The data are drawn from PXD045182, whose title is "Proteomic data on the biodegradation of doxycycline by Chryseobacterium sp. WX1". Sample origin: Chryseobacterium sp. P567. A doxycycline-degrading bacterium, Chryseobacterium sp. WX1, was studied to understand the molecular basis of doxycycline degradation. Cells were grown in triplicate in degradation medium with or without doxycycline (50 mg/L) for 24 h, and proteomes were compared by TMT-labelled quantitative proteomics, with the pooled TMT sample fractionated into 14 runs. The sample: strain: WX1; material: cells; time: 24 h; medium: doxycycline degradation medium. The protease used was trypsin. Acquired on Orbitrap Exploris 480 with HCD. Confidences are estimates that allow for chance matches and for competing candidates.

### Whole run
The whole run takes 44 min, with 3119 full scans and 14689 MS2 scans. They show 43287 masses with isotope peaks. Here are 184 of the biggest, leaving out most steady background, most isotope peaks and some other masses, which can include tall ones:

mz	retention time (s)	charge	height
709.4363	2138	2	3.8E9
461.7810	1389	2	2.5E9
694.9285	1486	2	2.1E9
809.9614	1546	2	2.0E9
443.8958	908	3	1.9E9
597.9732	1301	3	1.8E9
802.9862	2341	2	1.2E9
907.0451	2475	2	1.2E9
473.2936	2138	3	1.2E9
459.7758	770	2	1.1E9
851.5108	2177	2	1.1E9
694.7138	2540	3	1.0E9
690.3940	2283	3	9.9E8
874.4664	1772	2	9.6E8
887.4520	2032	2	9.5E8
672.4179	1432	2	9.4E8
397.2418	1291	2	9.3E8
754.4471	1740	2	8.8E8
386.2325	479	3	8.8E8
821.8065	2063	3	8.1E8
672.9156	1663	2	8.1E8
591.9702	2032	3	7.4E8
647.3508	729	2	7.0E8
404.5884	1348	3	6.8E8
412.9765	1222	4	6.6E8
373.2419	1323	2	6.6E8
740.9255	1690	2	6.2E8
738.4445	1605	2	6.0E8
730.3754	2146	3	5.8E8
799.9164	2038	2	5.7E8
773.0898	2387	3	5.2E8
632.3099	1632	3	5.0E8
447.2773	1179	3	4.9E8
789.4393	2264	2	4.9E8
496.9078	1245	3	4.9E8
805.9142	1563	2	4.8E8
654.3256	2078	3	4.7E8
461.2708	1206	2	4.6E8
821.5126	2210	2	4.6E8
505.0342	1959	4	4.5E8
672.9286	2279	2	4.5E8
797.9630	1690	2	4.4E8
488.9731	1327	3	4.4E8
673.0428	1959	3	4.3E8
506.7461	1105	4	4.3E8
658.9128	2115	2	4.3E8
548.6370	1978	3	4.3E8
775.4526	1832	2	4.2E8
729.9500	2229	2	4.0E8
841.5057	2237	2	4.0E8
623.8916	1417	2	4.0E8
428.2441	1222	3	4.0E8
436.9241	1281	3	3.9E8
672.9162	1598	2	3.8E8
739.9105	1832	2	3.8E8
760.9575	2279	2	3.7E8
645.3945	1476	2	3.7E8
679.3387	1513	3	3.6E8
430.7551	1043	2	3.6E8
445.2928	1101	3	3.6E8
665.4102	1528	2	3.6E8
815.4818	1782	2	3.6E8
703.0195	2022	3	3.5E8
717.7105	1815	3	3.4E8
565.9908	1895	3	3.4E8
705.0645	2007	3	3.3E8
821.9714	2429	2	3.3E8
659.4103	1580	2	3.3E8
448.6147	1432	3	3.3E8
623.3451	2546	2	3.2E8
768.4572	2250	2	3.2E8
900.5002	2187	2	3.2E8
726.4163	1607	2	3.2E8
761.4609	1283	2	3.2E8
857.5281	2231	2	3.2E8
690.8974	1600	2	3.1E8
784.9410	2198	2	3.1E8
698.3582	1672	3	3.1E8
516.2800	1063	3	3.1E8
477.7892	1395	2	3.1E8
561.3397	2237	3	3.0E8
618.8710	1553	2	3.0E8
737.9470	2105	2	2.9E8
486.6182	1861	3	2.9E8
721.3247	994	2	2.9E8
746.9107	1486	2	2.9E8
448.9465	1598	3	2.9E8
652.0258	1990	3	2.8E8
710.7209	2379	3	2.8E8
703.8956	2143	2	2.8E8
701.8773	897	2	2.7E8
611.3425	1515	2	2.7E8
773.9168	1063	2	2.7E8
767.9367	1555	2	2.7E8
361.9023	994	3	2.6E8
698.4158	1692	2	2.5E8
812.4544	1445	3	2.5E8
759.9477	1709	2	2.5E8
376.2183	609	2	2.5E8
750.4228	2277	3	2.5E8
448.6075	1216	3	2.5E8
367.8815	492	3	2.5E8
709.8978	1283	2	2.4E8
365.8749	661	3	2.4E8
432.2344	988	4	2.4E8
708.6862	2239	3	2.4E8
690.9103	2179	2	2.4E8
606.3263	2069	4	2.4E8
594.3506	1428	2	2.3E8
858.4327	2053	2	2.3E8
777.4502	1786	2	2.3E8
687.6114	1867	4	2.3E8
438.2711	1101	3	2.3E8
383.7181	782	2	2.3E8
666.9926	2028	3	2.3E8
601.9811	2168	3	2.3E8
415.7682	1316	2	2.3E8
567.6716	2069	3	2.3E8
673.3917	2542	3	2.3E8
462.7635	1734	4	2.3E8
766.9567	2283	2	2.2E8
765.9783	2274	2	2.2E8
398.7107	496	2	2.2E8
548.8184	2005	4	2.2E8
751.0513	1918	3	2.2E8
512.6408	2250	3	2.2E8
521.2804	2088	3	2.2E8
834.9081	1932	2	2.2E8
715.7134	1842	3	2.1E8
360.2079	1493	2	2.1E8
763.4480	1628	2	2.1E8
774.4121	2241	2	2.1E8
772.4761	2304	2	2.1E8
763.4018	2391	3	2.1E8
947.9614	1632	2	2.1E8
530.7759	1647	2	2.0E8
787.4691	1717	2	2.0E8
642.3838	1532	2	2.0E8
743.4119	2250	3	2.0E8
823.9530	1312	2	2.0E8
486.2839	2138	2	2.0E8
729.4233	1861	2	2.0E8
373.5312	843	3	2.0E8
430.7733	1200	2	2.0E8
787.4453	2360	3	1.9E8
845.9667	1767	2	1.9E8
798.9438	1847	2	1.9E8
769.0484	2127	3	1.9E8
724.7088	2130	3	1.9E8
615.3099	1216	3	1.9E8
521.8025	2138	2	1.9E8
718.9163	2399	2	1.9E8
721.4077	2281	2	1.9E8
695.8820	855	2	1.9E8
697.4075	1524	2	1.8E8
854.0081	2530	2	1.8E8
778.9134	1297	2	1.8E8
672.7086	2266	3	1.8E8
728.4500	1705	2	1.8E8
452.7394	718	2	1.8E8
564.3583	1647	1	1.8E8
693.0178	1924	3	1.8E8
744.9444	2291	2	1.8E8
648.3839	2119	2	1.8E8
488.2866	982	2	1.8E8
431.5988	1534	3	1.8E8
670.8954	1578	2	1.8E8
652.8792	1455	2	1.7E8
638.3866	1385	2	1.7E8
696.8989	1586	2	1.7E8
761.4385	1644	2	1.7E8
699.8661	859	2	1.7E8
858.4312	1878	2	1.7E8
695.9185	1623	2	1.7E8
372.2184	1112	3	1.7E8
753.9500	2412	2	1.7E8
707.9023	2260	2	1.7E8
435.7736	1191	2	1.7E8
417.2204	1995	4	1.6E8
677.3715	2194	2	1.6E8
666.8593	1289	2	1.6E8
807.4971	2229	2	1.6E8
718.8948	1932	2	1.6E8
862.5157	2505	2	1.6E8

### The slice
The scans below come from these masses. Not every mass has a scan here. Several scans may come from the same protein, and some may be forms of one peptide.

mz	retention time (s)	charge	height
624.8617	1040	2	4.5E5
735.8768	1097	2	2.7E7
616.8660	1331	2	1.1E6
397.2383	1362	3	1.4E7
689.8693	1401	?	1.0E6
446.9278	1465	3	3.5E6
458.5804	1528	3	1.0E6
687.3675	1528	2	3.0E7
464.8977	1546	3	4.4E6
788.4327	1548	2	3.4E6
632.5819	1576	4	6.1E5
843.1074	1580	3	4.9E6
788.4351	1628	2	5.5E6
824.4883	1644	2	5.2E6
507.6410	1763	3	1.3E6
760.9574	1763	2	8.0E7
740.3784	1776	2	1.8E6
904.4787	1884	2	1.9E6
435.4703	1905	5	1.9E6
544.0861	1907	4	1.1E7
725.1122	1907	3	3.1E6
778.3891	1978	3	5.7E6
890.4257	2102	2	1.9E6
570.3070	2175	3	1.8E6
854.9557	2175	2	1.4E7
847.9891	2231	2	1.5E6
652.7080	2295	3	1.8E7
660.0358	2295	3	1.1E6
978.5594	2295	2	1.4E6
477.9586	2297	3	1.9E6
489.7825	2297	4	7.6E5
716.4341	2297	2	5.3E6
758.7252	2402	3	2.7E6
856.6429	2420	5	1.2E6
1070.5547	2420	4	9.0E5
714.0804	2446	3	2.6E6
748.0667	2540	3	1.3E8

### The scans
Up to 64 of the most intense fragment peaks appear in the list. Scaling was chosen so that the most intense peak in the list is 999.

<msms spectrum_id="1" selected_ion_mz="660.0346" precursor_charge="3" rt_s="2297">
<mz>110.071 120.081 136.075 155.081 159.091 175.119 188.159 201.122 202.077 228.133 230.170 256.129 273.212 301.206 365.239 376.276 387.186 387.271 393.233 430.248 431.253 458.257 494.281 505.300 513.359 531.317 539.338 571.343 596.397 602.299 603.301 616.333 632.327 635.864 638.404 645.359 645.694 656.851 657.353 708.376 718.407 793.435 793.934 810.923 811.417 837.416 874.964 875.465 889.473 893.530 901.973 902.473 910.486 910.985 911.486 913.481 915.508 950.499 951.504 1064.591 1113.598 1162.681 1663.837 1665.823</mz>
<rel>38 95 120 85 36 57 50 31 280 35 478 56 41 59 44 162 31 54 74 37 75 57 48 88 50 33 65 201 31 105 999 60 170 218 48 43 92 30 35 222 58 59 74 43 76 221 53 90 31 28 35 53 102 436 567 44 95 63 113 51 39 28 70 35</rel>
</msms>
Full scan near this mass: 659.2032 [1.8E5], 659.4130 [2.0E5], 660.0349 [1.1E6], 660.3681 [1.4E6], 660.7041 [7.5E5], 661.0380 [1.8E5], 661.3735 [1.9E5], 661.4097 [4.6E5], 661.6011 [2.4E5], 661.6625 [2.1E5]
Best match: no peptide assigned

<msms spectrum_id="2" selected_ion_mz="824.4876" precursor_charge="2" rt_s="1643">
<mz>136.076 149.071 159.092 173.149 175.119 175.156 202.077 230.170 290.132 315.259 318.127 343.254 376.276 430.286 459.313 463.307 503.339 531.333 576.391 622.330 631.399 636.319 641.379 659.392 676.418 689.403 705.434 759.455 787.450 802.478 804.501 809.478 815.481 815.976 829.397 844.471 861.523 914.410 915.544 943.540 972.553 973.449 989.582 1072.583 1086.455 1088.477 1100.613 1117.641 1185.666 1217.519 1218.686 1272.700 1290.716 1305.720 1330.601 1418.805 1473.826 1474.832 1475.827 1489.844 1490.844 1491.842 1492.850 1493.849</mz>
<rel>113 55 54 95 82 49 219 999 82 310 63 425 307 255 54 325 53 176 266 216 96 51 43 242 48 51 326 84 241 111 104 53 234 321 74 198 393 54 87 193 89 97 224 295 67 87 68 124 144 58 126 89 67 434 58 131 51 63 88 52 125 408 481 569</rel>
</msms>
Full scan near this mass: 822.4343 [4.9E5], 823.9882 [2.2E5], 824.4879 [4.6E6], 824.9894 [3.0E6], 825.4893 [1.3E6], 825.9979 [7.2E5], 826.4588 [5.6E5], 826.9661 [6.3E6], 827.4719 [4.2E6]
Best match: [TMT6plex]-ISTQQGVELSK[TMT6plex] - high
Fragment ions: 230.170 tag ion; 315.259 a1; 343.254 b1; 376.276 y1; 430.286 b2; 463.307 y2; 503.339 a3; 531.333 b3; 576.391 y3; 631.399 a4; 641.379 b4-H2O; 659.392 b4; 705.434 y4; 759.455 a5; 787.450 b5; 804.501 y5; 815.481 parent-H2O²⁺; 815.976 parent-NH3²⁺; 844.471 b6; 861.523 y6; 915.544 a7; 943.540 b7; 972.553 y7-NH3; 989.582 y7; 1072.583 b8; 1100.613 y8-NH3; 1117.641 y8; 1185.666 b9; 1218.686 y9; 1272.700 b10; 1305.720 y10

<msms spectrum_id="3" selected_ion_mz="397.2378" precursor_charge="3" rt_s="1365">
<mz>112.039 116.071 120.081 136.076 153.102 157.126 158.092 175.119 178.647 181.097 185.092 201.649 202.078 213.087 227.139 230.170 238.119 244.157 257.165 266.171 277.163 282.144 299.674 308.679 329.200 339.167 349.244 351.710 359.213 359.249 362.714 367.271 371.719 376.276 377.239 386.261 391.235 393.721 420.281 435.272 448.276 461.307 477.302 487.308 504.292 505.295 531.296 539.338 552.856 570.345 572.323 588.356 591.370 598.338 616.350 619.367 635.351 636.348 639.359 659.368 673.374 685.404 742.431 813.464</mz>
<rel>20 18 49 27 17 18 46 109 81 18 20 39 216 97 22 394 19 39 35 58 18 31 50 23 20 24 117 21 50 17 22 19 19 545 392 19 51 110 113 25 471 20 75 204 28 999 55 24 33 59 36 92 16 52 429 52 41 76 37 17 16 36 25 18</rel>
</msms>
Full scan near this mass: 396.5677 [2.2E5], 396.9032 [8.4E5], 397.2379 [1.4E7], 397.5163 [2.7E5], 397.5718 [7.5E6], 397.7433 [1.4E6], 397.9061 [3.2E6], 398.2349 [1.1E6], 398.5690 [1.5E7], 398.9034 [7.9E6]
Best match: [TMT6plex]-FAGPTE[Dehydrated]K[TMT6plex] - medium; else [TMT6plex]-FAGPT[Dehydrated]EK[TMT6plex] - very low
Fragment ions under the best match: 120.081 imm F; 185.092 int. TE[Dehydrated]-CO; 213.087 int. TE[Dehydrated]; 230.170 tag ion; 244.157 y2²⁺; 349.244 a1; 359.249 y1-NH3; 362.714 y5-H2O²⁺; 371.719 y5²⁺; 376.276 y1; 377.239 b1; 391.235 parent-H2O³⁺; 420.281 a2; 448.276 b2; 477.302 a3; 487.308 y2; 505.295 b3; 570.345 y3-H2O; 588.356 y3; 685.404 y4; 742.431 y5; 813.464 y6

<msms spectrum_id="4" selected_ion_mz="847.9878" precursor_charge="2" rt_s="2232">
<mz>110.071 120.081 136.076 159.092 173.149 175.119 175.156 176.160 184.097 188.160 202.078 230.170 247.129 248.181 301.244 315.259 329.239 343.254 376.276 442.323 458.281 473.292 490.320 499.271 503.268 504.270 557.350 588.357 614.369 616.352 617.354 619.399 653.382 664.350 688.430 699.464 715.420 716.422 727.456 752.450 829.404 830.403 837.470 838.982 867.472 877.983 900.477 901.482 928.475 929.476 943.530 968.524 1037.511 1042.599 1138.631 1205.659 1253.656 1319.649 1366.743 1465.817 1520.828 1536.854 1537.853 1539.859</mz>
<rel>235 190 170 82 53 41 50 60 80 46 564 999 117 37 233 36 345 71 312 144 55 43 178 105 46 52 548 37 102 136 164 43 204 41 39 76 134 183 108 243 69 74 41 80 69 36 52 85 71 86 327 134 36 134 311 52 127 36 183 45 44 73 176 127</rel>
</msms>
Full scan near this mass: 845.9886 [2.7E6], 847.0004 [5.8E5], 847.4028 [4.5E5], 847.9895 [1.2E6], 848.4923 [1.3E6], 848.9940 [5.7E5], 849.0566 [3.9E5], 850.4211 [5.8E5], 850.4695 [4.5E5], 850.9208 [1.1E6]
Best match: [TMT6plex]-VLDGLTDVYNK[TMT6plex] - high
Fragment ions: 136.076 imm Y; 230.170 tag ion; 301.244 a1; 329.239 b1; 376.276 y1; 442.323 b2; 473.292 y2-NH3; 490.320 y2; 557.350 b3; 614.369 b4; 653.382 y3; 699.464 a5; 727.456 b5; 752.450 y4; 838.982 parent-H2O²⁺; 867.472 y5; 943.530 b7; 968.524 y6; 1042.599 b8; 1138.631 y8; 1205.659 b9; 1253.656 y9; 1366.743 y10

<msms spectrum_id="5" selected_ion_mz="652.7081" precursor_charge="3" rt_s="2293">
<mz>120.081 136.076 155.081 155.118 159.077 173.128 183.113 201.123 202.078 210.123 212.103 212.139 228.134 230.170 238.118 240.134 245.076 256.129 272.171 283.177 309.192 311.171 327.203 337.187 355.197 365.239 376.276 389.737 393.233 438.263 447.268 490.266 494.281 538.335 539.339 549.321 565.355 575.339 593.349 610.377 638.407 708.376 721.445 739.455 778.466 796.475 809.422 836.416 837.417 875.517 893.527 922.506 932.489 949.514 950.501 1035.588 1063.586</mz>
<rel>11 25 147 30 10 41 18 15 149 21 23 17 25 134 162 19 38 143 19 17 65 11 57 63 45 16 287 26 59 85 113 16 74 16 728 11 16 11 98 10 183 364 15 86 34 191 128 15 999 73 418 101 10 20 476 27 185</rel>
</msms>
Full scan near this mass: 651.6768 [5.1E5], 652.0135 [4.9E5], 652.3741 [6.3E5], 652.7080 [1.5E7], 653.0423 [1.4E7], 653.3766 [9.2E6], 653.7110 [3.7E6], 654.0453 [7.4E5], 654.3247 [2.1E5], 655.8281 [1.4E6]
Best match: [TMT6plex]-YTVDEILPGTVYK[TMT6plex] - high
Fragment ions: 136.076 imm Y; 155.081 int. PG; 159.077 int. GT; 173.128 int. TV-CO; 183.113 int. TV-H2O; 201.123 int. TV; 230.170 tag ion; 238.118 int. PGT-H2O; 245.076 int. DE; 256.129 int. PGT; 355.197 int. PGTV; 365.239 a1; 376.276 y1; 389.737 y5-H2O²⁺; 393.233 b1; 438.263 y6-H2O²⁺; 447.268 y6²⁺; 494.281 b2; 539.339 y2; 565.355 a3; 575.339 b3-H2O; 593.349 b3; 638.407 y3; 708.376 b4; 721.445 y4-H2O; 739.455 y4; 778.466 y5-H2O; 796.475 y5; 809.422 a5; 837.417 b5; 875.517 y6-H2O; 893.527 y6; 922.506 a6; 932.489 b6-H2O; 950.501 b6; 1035.588 a7; 1063.586 b7

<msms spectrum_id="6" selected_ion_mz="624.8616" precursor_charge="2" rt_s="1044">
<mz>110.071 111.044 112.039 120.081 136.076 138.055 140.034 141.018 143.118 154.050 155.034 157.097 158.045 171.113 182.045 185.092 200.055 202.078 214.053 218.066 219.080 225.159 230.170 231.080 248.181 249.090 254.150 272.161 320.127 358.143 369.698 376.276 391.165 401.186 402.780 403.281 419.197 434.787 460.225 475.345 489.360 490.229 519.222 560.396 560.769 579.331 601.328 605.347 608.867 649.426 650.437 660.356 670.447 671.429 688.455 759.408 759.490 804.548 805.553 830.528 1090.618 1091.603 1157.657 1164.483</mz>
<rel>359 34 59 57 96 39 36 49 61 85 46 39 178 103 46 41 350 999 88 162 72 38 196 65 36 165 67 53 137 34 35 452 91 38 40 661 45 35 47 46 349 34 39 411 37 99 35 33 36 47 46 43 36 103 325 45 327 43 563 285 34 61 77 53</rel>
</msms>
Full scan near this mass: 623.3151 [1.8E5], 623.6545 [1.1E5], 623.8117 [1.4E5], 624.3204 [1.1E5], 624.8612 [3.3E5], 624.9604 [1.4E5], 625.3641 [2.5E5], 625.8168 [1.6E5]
Best match: AVTM[Oxidation]AAQAIK[TMT6plex] - high
Fragment ions: 143.118 a2; 171.113 b2; 230.170 tag ion; 254.150 b3-H2O; 272.161 b3; 320.127 int. TM[Oxidation]A; 376.276 y1; 391.165 int. TM[Oxidation]AA; 401.186 b4-H2O; 419.197 b4; 489.360 y2; 490.229 b5; 560.396 y3; 670.447 y4-H2O; 671.429 y4-NH3; 688.455 y4; 759.490 y5; 830.528 y6

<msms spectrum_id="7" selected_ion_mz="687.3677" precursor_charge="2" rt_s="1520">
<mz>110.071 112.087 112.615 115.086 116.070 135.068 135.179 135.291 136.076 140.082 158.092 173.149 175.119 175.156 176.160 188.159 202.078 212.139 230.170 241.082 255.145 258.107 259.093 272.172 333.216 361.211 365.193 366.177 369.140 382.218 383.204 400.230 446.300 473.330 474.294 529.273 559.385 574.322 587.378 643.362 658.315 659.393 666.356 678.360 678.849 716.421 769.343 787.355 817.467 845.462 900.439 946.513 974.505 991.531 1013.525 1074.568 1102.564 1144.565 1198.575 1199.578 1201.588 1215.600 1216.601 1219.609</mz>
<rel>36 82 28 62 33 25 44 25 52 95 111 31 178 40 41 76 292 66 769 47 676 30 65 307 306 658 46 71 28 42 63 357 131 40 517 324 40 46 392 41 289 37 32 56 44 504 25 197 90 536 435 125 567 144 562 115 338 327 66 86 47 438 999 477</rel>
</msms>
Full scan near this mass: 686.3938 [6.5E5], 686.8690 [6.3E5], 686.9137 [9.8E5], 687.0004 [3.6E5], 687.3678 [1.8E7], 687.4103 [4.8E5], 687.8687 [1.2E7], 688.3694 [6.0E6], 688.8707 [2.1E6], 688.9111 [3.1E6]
Best match: [TMT6plex]-MIIEEEQPR - high
Fragment ions: 112.087 imm R-NH3; 158.092 y1-NH3; 175.119 y1; 230.170 tag ion; 241.082 int. EE-H2O; 255.145 y2-NH3; 258.107 int. EQ; 259.093 int. EE; 272.172 y2; 333.216 a1; 361.211 b1; 382.218 y3-H2O; 383.204 y3-NH3; 400.230 y3; 446.300 a2; 474.294 b2; 529.273 y4; 559.385 a3; 587.378 b3; 658.315 y5; 678.360 parent-H2O²⁺; 678.849 parent-NH3²⁺; 716.421 b4; 769.343 y6-H2O; 787.355 y6; 817.467 a5; 845.462 b5; 900.439 y7; 946.513 a6; 974.505 b6; 1013.525 y8; 1074.568 a7; 1102.564 b7

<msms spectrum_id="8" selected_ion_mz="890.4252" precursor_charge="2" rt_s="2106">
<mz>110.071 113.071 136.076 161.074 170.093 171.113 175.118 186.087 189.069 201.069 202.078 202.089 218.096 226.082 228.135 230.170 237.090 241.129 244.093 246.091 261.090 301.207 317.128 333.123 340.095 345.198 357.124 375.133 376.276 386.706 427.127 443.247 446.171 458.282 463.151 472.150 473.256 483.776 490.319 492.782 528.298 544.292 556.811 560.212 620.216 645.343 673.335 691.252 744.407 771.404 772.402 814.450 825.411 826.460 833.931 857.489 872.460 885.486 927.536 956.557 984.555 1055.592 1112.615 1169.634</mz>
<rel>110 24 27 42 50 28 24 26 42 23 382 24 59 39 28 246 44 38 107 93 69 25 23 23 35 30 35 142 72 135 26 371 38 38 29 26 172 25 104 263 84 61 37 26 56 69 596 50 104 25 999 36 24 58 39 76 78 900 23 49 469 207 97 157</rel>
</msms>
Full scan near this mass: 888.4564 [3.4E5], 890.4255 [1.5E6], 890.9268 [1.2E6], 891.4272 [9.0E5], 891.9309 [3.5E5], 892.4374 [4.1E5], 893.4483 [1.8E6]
Best match: [TMT6plex]-AGDAEVIVAGGMENMS - high
Fragment ions: 161.074 int. GM-CO; 171.113 int. VA; 186.087 int. AGG; 189.069 int. GM; 218.096 int. NM-CO; 226.082 int. EN-H2O; 228.135 int. VAG; 230.170 tag ion; 237.090 y2; 244.093 int. EN; 246.091 int. NM; 261.090 int. ME; 301.207 b1; 317.128 int. AGGM; 333.123 y3-H2O; 357.124 int. MEN-H2O; 375.133 int. MEN; 463.151 y4-NH3; 473.256 b3; 544.292 b4; 645.343 a5; 673.335 b5; 744.407 a6; 772.402 b6; 857.489 a7; 885.486 b7; 956.557 a8; 984.555 b8; 1055.592 b9; 1112.615 b10; 1169.634 b11

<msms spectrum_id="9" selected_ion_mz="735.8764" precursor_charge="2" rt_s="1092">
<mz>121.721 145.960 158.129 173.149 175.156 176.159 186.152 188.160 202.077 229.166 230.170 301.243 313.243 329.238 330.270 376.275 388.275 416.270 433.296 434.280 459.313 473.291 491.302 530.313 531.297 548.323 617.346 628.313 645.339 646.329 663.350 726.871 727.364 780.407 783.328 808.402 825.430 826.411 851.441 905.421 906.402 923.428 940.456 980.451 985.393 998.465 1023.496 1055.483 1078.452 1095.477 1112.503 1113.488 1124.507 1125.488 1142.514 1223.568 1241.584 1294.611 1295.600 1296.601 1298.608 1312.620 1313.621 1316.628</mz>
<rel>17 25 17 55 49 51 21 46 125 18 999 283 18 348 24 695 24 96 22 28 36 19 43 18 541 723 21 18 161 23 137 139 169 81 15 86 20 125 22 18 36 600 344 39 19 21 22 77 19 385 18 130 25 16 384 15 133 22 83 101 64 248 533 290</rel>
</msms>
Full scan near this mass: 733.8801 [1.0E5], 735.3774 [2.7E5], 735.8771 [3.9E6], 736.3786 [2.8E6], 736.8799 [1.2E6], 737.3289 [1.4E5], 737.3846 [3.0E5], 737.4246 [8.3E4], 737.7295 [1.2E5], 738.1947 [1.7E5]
Best match: [TMT6plex]-VSDNYDGDK[TMT6plex] - high
Fragment ions: 230.170 tag ion; 301.243 a1; 329.238 b1; 376.275 y1; 388.275 a2; 416.270 b2; 473.291 y2-H2O; 491.302 y2; 530.313 y3-H2O; 531.297 b3; 548.323 y3; 617.346 a4; 628.313 b4-NH3; 645.339 b4; 646.329 y4-NH3; 663.350 y4; 726.871 parent-H2O²⁺; 727.364 parent-NH3²⁺; 780.407 a5; 808.402 b5; 826.411 y5; 905.421 b6-H2O; 906.402 b6-NH3; 923.428 b6; 940.456 y6; 980.451 b7; 1055.483 y7; 1078.452 b8-NH3; 1095.477 b8; 1124.507 y8-H2O; 1125.488 y8-NH3; 1142.514 y8

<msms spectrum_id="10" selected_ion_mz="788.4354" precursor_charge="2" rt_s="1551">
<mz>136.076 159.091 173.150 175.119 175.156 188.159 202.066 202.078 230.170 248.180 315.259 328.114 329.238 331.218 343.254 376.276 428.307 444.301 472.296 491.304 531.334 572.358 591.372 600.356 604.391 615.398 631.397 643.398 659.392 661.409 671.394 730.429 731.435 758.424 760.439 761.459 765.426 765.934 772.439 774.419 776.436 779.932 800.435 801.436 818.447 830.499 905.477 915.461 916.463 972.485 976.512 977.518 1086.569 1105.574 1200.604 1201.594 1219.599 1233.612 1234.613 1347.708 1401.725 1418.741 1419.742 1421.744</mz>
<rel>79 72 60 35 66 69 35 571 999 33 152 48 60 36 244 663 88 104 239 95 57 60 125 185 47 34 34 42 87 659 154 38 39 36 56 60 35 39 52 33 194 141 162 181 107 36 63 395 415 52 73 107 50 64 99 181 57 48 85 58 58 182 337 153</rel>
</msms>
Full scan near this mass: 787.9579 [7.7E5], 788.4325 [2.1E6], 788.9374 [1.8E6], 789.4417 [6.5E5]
Best match: [TMT6plex]-LEQAEN[Deamidated]GLDK[TMT6plex] - high
Fragment ions: 230.170 tag ion; 315.259 a1; 343.254 b1; 376.276 y1; 444.301 a2; 472.296 b2; 491.304 y2; 572.358 a3; 600.356 b3; 604.391 y3; 643.398 y4-H2O; 661.409 y4; 671.394 b4; 758.424 y5-H2O; 772.439 a5; 776.436 y5; 800.435 b5; 905.477 y6; 915.461 b6; 916.463 b6 isotope; 972.485 b7; 976.512 y7; 1086.569 y8-H2O; 1200.604 b9; 1233.612 y9

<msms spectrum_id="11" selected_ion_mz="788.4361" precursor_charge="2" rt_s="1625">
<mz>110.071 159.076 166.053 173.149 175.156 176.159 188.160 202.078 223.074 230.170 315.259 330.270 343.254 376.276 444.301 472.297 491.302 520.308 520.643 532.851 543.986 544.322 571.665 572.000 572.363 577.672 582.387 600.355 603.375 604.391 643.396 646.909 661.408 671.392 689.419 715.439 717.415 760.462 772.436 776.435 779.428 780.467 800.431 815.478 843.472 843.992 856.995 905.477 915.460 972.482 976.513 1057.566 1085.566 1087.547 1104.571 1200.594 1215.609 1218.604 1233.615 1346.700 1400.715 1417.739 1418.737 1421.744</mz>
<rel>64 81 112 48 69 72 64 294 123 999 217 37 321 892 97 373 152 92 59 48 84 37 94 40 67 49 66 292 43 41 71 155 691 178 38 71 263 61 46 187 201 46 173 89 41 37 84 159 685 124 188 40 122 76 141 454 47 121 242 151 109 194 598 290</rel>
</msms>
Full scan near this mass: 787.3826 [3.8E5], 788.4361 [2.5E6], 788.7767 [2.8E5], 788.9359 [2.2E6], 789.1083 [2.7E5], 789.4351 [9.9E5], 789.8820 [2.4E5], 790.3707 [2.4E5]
Same precursor as scan 10. Recurring here: scan 10's y1, y2, y3, y4, y5, y6, y7 and y9.
Best match: [TMT6plex]-LEQAEN[Deamidated]GLDK[TMT6plex] - high
Fragment ions: 230.170 tag ion; 315.259 a1; 343.254 b1; 376.276 y1; 444.301 a2; 472.297 b2; 491.302 y2; 572.363 a3; 600.355 b3; 604.391 y3; 643.396 y4-H2O; 661.408 y4; 671.392 b4; 772.436 a5; 776.435 y5; 779.428 parent-H2O²⁺; 800.431 b5; 905.477 y6; 915.460 b6; 972.482 b7; 976.513 y7; 1057.566 a8; 1085.566 b8; 1087.547 y8-NH3; 1104.571 y8; 1200.594 b9; 1215.609 y9-H2O; 1233.615 y9

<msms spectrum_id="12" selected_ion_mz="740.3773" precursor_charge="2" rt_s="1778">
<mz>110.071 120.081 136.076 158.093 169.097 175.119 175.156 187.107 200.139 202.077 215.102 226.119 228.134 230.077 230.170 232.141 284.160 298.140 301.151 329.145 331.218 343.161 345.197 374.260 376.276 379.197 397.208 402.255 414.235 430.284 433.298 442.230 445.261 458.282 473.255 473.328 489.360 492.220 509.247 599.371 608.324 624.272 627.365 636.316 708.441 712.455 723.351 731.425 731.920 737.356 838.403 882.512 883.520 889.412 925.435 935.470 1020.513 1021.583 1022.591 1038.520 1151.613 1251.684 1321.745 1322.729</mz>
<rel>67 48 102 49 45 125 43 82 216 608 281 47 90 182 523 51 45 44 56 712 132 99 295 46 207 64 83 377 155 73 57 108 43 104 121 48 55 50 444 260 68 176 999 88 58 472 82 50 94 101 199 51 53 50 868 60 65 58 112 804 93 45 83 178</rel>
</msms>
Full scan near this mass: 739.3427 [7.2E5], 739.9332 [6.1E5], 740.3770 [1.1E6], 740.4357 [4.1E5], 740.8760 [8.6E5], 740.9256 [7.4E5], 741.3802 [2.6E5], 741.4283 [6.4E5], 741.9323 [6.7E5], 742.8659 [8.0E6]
Best match: VDNIISTIDYNGR - high
Fragment ions: 136.076 imm Y; 158.093 y1-NH3; 175.119 y1; 187.107 a2; 215.102 b2; 232.141 y2; 301.151 a3; 329.145 b3; 343.161 int. DNI; 414.235 a4; 442.230 b4; 492.220 y4-NH3; 509.247 y4; 624.272 y5; 737.356 y6; 838.403 y7; 925.435 y8; 1020.513 y9-H2O; 1038.520 y9; 1151.613 y10

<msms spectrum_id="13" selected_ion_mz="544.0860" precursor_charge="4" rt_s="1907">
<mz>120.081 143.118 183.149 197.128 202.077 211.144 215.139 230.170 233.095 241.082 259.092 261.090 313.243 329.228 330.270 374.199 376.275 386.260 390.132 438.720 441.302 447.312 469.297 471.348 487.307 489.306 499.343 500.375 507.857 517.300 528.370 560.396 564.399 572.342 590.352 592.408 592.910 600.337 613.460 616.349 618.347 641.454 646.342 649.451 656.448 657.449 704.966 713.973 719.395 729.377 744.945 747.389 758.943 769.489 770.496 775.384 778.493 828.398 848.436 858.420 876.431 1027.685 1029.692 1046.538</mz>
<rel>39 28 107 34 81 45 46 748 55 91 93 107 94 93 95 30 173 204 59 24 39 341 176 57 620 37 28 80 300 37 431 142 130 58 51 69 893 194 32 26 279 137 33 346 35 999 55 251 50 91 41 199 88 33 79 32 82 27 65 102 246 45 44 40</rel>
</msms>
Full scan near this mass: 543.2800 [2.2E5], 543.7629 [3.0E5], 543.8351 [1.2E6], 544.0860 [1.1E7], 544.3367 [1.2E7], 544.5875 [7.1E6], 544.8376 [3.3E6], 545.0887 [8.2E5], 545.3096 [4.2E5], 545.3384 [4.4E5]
Best match: EK[TMT6plex]MEELGLK[TMT6plex]PLAK[TMT6plex] - high
Fragment ions: 183.149 int. PL-CO; 211.144 int. PL; 230.170 tag ion; 233.095 int. ME-CO; 241.082 int. EE-H2O; 259.092 int. EE; 261.090 int. ME; 329.228 y4²⁺; 374.199 b4²⁺; 376.275 y1; 390.132 int. MEE; 438.720 b5²⁺; 447.312 y2; 469.297 b2-H2O; 471.348 int. LK[TMT6plex]; 487.307 b2; 489.306 int. K[TMT6plex]M; 499.343 y5-NH3²⁺; 507.857 y5²⁺; 528.370 int. GLK[TMT6plex]; 560.396 y3; 564.399 y6²⁺; 590.352 a3; 592.910 y7²⁺; 600.337 b3-H2O; 618.347 b3; 641.454 int. LGLK[TMT6plex]; 649.451 y8²⁺; 657.449 y4; 704.966 y9-H2O²⁺; 713.973 y9²⁺; 719.395 a4; 729.377 b4-H2O; 747.389 b4; 758.943 b9²⁺; 769.489 y10-H2O²⁺; 778.493 y10²⁺; 848.436 a5; 858.420 b5-H2O; 876.431 b5; 1046.538 b7

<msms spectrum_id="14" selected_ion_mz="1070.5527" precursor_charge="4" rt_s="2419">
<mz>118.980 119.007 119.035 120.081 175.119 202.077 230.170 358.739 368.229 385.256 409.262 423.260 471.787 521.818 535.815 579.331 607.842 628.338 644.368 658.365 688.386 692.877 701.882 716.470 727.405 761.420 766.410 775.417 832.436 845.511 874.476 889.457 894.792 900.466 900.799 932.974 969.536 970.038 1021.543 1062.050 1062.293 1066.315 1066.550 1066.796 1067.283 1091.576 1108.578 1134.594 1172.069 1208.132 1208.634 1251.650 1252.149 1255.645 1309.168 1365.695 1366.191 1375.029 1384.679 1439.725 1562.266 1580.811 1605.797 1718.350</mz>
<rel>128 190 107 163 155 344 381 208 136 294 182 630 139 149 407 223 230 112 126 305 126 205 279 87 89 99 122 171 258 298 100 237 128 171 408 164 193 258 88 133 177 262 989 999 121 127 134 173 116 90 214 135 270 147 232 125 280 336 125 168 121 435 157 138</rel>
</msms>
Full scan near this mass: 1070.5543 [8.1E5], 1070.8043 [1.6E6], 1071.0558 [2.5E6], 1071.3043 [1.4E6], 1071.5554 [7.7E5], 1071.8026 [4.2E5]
Best match: [TMT6plex]-K[TMT6plex]EEPQSGTPFNNSFSNEK[TMT6plex]PVEFSFFVNEPTR selected as M+2 - fairly high
Fragment ions: 120.081 imm F; 175.119 y1; 230.170 tag ion; 358.739 b2²⁺; 423.260 b3²⁺; 471.787 b4²⁺; 535.815 b5²⁺; 579.331 b6²⁺; 607.842 b7²⁺; 658.365 b8²⁺; 716.470 b2; 845.511 b3

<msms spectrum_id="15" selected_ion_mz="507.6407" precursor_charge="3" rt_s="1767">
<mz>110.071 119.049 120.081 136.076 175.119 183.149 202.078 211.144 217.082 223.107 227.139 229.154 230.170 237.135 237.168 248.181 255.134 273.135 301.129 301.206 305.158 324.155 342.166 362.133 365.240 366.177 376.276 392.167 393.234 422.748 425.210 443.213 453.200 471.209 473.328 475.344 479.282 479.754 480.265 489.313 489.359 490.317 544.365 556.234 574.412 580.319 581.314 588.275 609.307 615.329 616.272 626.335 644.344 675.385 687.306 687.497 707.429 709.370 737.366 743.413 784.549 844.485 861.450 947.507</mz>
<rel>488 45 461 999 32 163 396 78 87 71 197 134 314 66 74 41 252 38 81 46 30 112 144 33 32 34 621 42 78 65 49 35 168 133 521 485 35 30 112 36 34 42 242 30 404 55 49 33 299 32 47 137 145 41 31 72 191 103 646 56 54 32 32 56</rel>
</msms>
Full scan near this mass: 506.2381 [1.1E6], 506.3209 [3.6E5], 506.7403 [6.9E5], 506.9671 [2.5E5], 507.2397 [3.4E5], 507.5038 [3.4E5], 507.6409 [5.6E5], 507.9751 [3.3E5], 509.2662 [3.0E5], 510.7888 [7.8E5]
Best match: [TMT6plex]-YSEQPLVVK[TMT6plex] - high
Fragment ions: 136.076 imm Y; 183.149 int. PL-CO; 211.144 int. PL; 217.082 int. SE; 230.170 tag ion; 365.240 a1; 376.276 y1; 393.234 b1; 475.344 y2; 480.265 b2; 574.412 y3; 581.314 a3; 609.307 b3; 687.497 y4; 709.370 a4; 737.366 b4; 784.549 y5; 947.507 b6

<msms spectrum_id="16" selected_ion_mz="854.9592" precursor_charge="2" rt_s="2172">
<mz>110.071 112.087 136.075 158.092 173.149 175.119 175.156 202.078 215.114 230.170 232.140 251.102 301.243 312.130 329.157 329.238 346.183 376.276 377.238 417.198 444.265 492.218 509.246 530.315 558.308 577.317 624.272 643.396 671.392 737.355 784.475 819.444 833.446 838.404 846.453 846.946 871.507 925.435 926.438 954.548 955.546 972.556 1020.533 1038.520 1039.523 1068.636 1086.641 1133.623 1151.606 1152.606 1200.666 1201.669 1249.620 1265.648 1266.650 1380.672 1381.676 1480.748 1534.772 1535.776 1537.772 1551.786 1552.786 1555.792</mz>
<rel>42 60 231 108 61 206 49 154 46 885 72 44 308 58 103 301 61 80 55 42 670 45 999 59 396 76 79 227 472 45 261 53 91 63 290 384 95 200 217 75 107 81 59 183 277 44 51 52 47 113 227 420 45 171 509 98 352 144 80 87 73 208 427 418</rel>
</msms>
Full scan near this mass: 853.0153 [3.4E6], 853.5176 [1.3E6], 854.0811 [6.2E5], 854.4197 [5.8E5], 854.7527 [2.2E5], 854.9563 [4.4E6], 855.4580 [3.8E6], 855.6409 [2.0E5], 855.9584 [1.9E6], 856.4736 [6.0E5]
Against scan 12, the neutral mass is about 229.16 Da heavier. Recurring here: scan 12's y2, y4, y5, y6, y7, y8, y9 and y10. Shifted by that mass: that scan's b2 to 444.265, b3 to 558.308, b4 to 671.392.
Best match: [TMT6plex]-VDNIISTIDYNGR - high
Fragment ions: 112.087 imm R-NH3; 136.075 imm Y; 158.092 y1-NH3; 175.119 y1; 215.114 y2-NH3; 230.170 tag ion; 232.140 y2; 301.243 a1; 329.157 y3-NH3; 329.238 b1; 346.183 y3; 417.198 int. STID; 444.265 b2; 492.218 y4-NH3; 509.246 y4; 530.315 a3; 558.308 b3; 624.272 y5; 643.396 a4; 671.392 b4; 737.355 y6; 784.475 b5; 838.404 y7; 871.507 b6; 925.435 y8; 926.438 y8 isotope; 954.548 b7-H2O; 972.556 b7; 1038.520 y9; 1151.606 y10; 1200.666 b9; 1265.648 y11; 1380.672 y12

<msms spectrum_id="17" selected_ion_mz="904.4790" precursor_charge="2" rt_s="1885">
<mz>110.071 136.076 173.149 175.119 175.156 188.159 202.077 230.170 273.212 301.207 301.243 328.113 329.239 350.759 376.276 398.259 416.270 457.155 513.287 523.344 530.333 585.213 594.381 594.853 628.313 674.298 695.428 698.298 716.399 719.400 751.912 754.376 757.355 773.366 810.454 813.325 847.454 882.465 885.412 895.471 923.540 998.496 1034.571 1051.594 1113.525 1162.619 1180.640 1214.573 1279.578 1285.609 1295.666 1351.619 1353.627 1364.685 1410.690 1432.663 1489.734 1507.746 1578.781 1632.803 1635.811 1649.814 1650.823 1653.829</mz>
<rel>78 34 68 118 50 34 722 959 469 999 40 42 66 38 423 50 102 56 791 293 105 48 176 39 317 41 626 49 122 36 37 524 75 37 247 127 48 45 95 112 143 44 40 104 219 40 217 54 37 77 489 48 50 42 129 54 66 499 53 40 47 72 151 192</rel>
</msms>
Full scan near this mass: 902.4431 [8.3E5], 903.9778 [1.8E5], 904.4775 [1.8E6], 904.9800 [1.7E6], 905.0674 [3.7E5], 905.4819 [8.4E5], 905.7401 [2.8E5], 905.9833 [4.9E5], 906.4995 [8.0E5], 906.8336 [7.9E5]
Best match: [TMT6plex]-APN[Deamidated]DEQLDTAFK[TMT6plex] - high
Fragment ions: 230.170 tag ion; 273.212 a1; 301.207 b1; 328.113 int. PN[Deamidated]D; 376.276 y1; 398.259 b2; 457.155 int. PN[Deamidated]DE; 513.287 b3; 523.344 y2; 585.213 int. PN[Deamidated]DEQ; 594.381 y3; 628.313 b4; 695.428 y4; 698.298 int. PN[Deamidated]DEQL; 754.376 y11²⁺; 757.355 b5; 810.454 y5; 885.412 b6; 895.471 parent-H2O²⁺; 923.540 y6; 998.496 b7; 1034.571 y7-NH3; 1051.594 y7; 1113.525 b8; 1162.619 y8-H2O; 1180.640 y8; 1214.573 b9; 1285.609 b10; 1295.666 y9; 1410.690 y10; 1489.734 y11-H2O; 1507.746 y11

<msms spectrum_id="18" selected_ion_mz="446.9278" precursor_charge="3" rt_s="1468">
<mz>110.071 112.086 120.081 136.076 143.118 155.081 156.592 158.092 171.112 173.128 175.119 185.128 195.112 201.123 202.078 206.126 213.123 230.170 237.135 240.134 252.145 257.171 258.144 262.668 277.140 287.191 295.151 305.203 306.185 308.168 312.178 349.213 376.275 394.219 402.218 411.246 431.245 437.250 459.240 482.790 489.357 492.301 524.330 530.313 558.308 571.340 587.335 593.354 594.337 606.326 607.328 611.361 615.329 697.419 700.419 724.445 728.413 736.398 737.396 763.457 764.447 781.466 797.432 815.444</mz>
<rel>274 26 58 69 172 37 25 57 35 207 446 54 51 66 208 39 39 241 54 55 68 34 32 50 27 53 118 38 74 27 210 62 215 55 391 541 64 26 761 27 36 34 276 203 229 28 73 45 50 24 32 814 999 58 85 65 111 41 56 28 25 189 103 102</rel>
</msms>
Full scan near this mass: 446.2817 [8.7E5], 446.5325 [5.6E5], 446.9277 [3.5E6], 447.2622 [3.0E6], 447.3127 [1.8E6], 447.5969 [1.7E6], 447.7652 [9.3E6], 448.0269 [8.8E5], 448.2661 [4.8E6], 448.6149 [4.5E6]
Best match: [TMT6plex]-GN[Deamidated]GVGLSIVHR - high
Fragment ions: 110.071 imm H; 112.086 imm R-NH3; 143.118 int. GL-CO; 156.592 y2²⁺; 158.092 y1-NH3; 171.112 int. GL; 173.128 int. LS-CO; 175.119 y1; 201.123 int. LS; 206.126 y3²⁺; 230.170 tag ion; 237.135 int. VH; 240.134 int. GLS-H2O; 258.144 int. GLS; 262.668 y4²⁺; 287.191 b1; 295.151 y2-NH3; 306.185 y5²⁺; 312.178 y2; 394.219 y3-NH3; 402.218 b2; 411.246 y3; 431.245 a3; 437.250 int. SIVH; 459.240 b3; 524.330 y4; 530.313 a4; 558.308 b4; 587.335 a5; 593.354 y5-H2O; 594.337 y5-NH3; 611.361 y5; 615.329 b5; 700.419 a6; 724.445 y6; 728.413 b6; 763.457 y7-H2O; 764.447 y7-NH3; 781.466 y7; 797.432 b7-H2O; 815.444 b7

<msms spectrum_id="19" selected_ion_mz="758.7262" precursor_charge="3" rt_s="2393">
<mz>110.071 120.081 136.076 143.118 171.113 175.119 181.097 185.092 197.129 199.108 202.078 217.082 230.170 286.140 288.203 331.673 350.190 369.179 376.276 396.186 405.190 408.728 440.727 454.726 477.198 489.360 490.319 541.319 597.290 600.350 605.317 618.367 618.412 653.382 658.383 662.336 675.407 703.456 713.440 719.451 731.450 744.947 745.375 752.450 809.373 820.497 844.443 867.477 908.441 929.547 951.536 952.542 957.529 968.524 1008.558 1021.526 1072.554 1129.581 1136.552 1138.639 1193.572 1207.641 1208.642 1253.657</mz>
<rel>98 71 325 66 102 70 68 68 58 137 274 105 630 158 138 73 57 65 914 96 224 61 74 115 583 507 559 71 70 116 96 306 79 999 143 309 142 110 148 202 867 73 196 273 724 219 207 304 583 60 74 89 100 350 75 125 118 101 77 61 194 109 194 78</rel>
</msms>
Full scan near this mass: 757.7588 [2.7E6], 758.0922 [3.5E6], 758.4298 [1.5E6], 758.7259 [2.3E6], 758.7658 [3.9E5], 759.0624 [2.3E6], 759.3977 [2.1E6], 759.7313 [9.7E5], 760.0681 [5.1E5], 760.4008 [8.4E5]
Against scan 4, the neutral mass is about 579.20 Da heavier. The peaks in common include that scan's y1, y2, y3, y4, y5, y6, y8 and y9. Shifted by that mass: scan 4's b1 to 908.441 (b6 here), b2 to 1021.526 (b7 here), b3 to 1136.552 (b8 here), b4 to 1193.572 (b9 here).
Best match: [TMT6plex]-M[Oxidation]LDGM[Oxidation]VLDGLTDVYNK[TMT6plex] - fairly high
Fragment ions: 136.076 imm Y; 143.118 int. GL-CO; 171.113 int. GL; 217.082 int. TD; 230.170 tag ion; 286.140 int. LDG; 376.276 y1; 490.319 y2; 541.319 b3-CH4SO; 605.317 b3; 653.382 y3; 662.336 b4; 745.375 b5-CH4SO; 752.450 y4; 809.373 b5; 844.443 b6-CH4SO; 867.477 y5; 908.441 b6; 957.529 b7-CH4SO; 968.524 y6; 1021.526 b7; 1072.554 b8-CH4SO; 1129.581 b9-CH4SO; 1136.552 b8; 1138.639 y8; 1193.572 b9; 1253.657 y9

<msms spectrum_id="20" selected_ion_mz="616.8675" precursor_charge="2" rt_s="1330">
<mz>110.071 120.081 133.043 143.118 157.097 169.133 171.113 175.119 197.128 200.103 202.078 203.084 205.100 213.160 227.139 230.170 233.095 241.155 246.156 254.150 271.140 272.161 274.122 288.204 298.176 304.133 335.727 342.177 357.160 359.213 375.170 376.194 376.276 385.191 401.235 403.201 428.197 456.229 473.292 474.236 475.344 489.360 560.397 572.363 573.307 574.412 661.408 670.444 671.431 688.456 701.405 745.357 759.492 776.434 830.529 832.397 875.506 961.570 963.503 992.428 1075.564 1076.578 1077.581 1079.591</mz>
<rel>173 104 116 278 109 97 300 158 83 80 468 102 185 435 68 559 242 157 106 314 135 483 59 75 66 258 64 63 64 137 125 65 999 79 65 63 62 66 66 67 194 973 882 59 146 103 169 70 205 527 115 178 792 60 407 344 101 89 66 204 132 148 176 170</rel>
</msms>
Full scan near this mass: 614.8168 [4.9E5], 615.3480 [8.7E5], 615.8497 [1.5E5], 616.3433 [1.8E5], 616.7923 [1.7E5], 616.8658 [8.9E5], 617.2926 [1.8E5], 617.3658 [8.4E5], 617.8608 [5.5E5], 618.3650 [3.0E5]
Against scan 6, this peptide measures about 15.99 Da lighter. Shared peaks include that scan's b2, b3, y1, y2, y3, y4, y5 and y6. Shifted by that mass: that scan's b4 to 403.201, b5 to 474.236.
Best match: AVTMAAQAIK[TMT6plex] - high
Fragment ions: 143.118 a2; 171.113 b2; 200.103 int. AQ; 203.084 int. MA; 205.100 int. TM-CO; 230.170 tag ion; 233.095 int. TM; 254.150 b3-H2O; 271.140 int. AAQ; 272.161 b3; 274.122 int. MAA; 304.133 int. TMA; 342.177 int. AAQA; 375.170 int. TMAA; 376.276 y1; 385.191 b4-H2O; 403.201 b4; 456.229 b5-H2O; 474.236 b5; 489.360 y2; 560.397 y3; 670.444 y4-H2O; 671.431 y4-NH3; 688.456 y4; 759.492 y5; 830.529 y6; 961.570 y7

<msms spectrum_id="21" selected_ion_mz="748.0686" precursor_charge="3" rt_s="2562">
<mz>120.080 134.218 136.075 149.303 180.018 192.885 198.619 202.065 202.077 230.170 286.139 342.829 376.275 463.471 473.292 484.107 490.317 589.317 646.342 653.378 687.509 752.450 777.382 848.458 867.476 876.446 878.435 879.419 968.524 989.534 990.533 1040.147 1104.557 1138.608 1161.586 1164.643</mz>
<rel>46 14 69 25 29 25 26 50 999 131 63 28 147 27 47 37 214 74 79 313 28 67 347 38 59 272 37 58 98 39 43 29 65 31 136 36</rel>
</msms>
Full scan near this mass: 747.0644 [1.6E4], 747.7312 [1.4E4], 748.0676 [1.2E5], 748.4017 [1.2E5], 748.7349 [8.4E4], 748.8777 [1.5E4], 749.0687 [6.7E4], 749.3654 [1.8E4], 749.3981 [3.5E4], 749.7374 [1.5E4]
Relative to scan 19, this peptide measures about 31.97 Da lighter. Recurring here: that scan's y1, y2, y3, y4, y5 and y6. Moved by the same mass: that scan's b5 to 777.382, b7 to 989.534, b8 to 1104.557, b9 to 1161.586.
Best match: [TMT6plex]-MLDGMVLDGLTDVYNK[TMT6plex] - high
Fragment ions: 136.075 imm Y; 230.170 tag ion; 286.139 int. LDG; 376.275 y1; 473.292 y2-NH3; 490.317 y2; 589.317 b3; 646.342 b4; 653.378 y3; 752.450 y4; 777.382 b5; 848.458 a6; 867.476 y5; 876.446 b6; 968.524 y6; 989.534 b7; 990.533 b7 isotope; 1104.557 b8; 1161.586 b9

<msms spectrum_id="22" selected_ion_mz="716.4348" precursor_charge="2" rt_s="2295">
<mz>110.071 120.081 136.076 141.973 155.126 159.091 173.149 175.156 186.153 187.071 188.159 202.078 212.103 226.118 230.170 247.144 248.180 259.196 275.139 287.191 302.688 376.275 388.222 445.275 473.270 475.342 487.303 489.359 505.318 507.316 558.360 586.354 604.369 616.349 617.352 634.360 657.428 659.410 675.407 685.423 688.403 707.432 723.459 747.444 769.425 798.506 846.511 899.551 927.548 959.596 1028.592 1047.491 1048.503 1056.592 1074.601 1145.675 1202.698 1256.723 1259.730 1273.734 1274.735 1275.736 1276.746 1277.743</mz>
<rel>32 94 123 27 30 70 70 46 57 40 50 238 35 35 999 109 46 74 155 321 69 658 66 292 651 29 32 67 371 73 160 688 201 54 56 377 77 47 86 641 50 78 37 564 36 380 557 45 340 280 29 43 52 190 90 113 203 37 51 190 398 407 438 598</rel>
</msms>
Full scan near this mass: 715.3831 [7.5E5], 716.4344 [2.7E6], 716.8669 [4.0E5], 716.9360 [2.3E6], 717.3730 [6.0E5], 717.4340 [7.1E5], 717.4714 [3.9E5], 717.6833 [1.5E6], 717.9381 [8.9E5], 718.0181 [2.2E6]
Best match: [TMT6plex]-GWIVLEEK[TMT6plex] - high
Fragment ions: 159.091 imm W; 230.170 tag ion; 259.196 a1; 287.191 b1; 376.275 y1; 445.275 a2; 473.270 b2; 487.303 y2-H2O; 505.318 y2; 558.360 a3; 586.354 b3; 616.349 y3-H2O; 634.360 y3; 657.428 a4; 685.423 b4; 707.432 parent-H2O²⁺; 747.444 y4; 798.506 b5; 846.511 y5; 899.551 a6; 927.548 b6; 959.596 y6; 1028.592 a7; 1056.592 b7; 1145.675 y7

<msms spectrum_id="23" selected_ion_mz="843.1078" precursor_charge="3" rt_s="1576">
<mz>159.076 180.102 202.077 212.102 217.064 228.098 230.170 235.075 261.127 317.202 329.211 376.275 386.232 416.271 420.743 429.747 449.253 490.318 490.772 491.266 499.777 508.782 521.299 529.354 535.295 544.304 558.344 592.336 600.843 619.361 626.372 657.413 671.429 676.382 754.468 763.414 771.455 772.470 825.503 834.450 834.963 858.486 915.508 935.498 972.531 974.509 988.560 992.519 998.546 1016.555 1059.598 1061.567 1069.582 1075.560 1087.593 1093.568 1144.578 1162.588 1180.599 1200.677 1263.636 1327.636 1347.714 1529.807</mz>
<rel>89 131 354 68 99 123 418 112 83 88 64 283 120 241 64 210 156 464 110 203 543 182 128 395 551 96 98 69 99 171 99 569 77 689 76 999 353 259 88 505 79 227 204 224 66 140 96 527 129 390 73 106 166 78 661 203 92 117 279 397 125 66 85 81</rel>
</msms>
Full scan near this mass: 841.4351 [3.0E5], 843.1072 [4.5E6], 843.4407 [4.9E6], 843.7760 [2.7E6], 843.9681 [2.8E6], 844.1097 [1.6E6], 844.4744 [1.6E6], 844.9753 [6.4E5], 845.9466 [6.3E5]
Best match: [TMT6plex]-SVLQNSGTALM[Oxidation]STGTASGENK[TMT6plex] - high
Fragment ions: 159.076 int. GT; 217.064 int. M[Oxidation]S-H2O; 230.170 tag ion; 235.075 int. M[Oxidation]S; 261.127 int. LM[Oxidation]; 317.202 b1; 376.275 y1; 416.271 b2; 490.318 y2; 529.354 b3; 619.361 y3; 657.413 b4; 676.382 y4; 763.414 y5; 771.455 b5; 834.450 y6; 858.486 b6; 915.508 b7; 935.498 y7; 974.509 y8-H2O; 988.560 a8; 992.519 y8; 998.546 b8-H2O; 1016.555 b8; 1059.598 a9; 1069.582 b9-H2O; 1075.560 y9-H2O; 1087.593 b9; 1093.568 y9; 1162.588 y10-H2O; 1180.599 y10; 1200.677 b10; 1263.636 y11-CH4SO; 1327.636 y11; 1347.714 b11

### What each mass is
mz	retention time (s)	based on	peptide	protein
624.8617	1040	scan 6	AVTM[Oxidation]AAQAIK[TMT6plex]	acetyl-CoA C-acetyltransferase (A0A411DIA1)
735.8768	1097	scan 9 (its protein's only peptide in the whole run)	[TMT6plex]-VSDNYDGDK[TMT6plex]	TerC/Alx family metal homeostasis membrane protein (A0A0N0IUY4) (rests on one peptide)
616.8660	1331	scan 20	AVTMAAQAIK[TMT6plex]	acetyl-CoA C-acetyltransferase (A0A411DIA1)
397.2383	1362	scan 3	[TMT6plex]-FAGPTE[Dehydrated]K[TMT6plex] (site uncertain)	ftsZ
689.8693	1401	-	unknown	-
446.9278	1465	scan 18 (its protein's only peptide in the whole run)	[TMT6plex]-GN[Deamidated]GVGLSIVHR	histidine kinase (A0AAD0YVX3) (rests on one peptide)
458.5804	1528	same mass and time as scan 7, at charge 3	[TMT6plex]-MIIEEEQPR	ftsZ
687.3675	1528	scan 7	[TMT6plex]-MIIEEEQPR	ftsZ
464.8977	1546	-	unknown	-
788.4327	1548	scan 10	[TMT6plex]-LEQAEN[Deamidated]GLDK[TMT6plex]	ftsZ
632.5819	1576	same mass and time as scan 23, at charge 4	[TMT6plex]-SVLQNSGTALM[Oxidation]STGTASGENK[TMT6plex]	ftsZ
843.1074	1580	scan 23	[TMT6plex]-SVLQNSGTALM[Oxidation]STGTASGENK[TMT6plex]	ftsZ
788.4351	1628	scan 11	[TMT6plex]-LEQAEN[Deamidated]GLDK[TMT6plex]	ftsZ
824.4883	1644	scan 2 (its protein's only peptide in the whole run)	[TMT6plex]-ISTQQGVELSK[TMT6plex]	Lipoprotein (A0A411DMA8) (rests on one peptide)
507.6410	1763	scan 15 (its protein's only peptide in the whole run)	[TMT6plex]-YSEQPLVVK[TMT6plex]	thrA (rests on one peptide)
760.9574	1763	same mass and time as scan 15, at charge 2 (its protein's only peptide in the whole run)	[TMT6plex]-YSEQPLVVK[TMT6plex]	thrA (rests on one peptide)
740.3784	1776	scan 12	VDNIISTIDYNGR	Transketolase (A0A0N0IV37)
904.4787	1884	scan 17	[TMT6plex]-APN[Deamidated]DEQLDTAFK[TMT6plex]	Transketolase (A0A0N0IV37)
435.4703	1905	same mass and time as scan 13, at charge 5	EK[TMT6plex]MEELGLK[TMT6plex]PLAK[TMT6plex]	acetyl-CoA C-acetyltransferase (A0A411DIA1)
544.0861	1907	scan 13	EK[TMT6plex]MEELGLK[TMT6plex]PLAK[TMT6plex]	acetyl-CoA C-acetyltransferase (A0A411DIA1)
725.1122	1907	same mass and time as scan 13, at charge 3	EK[TMT6plex]MEELGLK[TMT6plex]PLAK[TMT6plex]	acetyl-CoA C-acetyltransferase (A0A411DIA1)
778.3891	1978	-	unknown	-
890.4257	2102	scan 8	[TMT6plex]-AGDAEVIVAGGMENMS	a variant or close relative of acetyl-CoA C-acetyltransferase (A0A411DIA1)
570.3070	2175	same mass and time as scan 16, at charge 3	[TMT6plex]-VDNIISTIDYNGR	Transketolase (A0A0N0IV37)
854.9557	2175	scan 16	[TMT6plex]-VDNIISTIDYNGR	Transketolase (A0A0N0IV37)
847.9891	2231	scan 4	[TMT6plex]-VLDGLTDVYNK[TMT6plex]	acetyl-CoA C-acetyltransferase (A0A411DIA1)
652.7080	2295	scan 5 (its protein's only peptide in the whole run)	[TMT6plex]-YTVDEILPGTVYK[TMT6plex]	kup (rests on one peptide)
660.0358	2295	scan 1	unknown	-
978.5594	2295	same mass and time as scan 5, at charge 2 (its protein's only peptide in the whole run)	[TMT6plex]-YTVDEILPGTVYK[TMT6plex]	kup (rests on one peptide)
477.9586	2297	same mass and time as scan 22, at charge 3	[TMT6plex]-GWIVLEEK[TMT6plex]	Transketolase (A0A0N0IV37)
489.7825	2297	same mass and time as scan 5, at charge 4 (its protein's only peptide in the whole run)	[TMT6plex]-YTVDEILPGTVYK[TMT6plex]	kup (rests on one peptide)
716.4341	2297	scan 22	[TMT6plex]-GWIVLEEK[TMT6plex]	Transketolase (A0A0N0IV37)
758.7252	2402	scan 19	[TMT6plex]-M[Oxidation]LDGM[Oxidation]VLDGLTDVYNK[TMT6plex]	acetyl-CoA C-acetyltransferase (A0A411DIA1)
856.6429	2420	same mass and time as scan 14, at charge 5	[TMT6plex]-K[TMT6plex]EEPQSGTPFNNSFSNEK[TMT6plex]PVEFSFFVNEPTR selected as M+2	ftsZ
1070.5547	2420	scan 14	[TMT6plex]-K[TMT6plex]EEPQSGTPFNNSFSNEK[TMT6plex]PVEFSFFVNEPTR selected as M+2	ftsZ
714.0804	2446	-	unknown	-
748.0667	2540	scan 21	[TMT6plex]-MLDGMVLDGLTDVYNK[TMT6plex]	acetyl-CoA C-acetyltransferase (A0A411DIA1)

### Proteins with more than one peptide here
- Scans 3, 7, 10, 11, 14 and 23: 5 peptides of Cell division protein FtsZ (ftsZ, A0A411DSA1, Chryseobacterium indologenes). These scans cover residues 152-161, 223-243, 331-337, 396-404 and 462-492 of its 637 residues.
- Scans 4, 6, 8, 13, 19, 20 and 21: 5 peptides of acetyl-CoA C-acetyltransferase (EU348_02640, A0A411DIA1, Chryseobacterium indologenes) or of its close relatives.
- Scans 12, 16, 17 and 22: 3 peptides of Transketolase (AOB46_15700, A0A0N0IV37, Chryseobacterium indologenes). These scans cover residues 170-182, 205-212 and 262-273 of its 283 residues.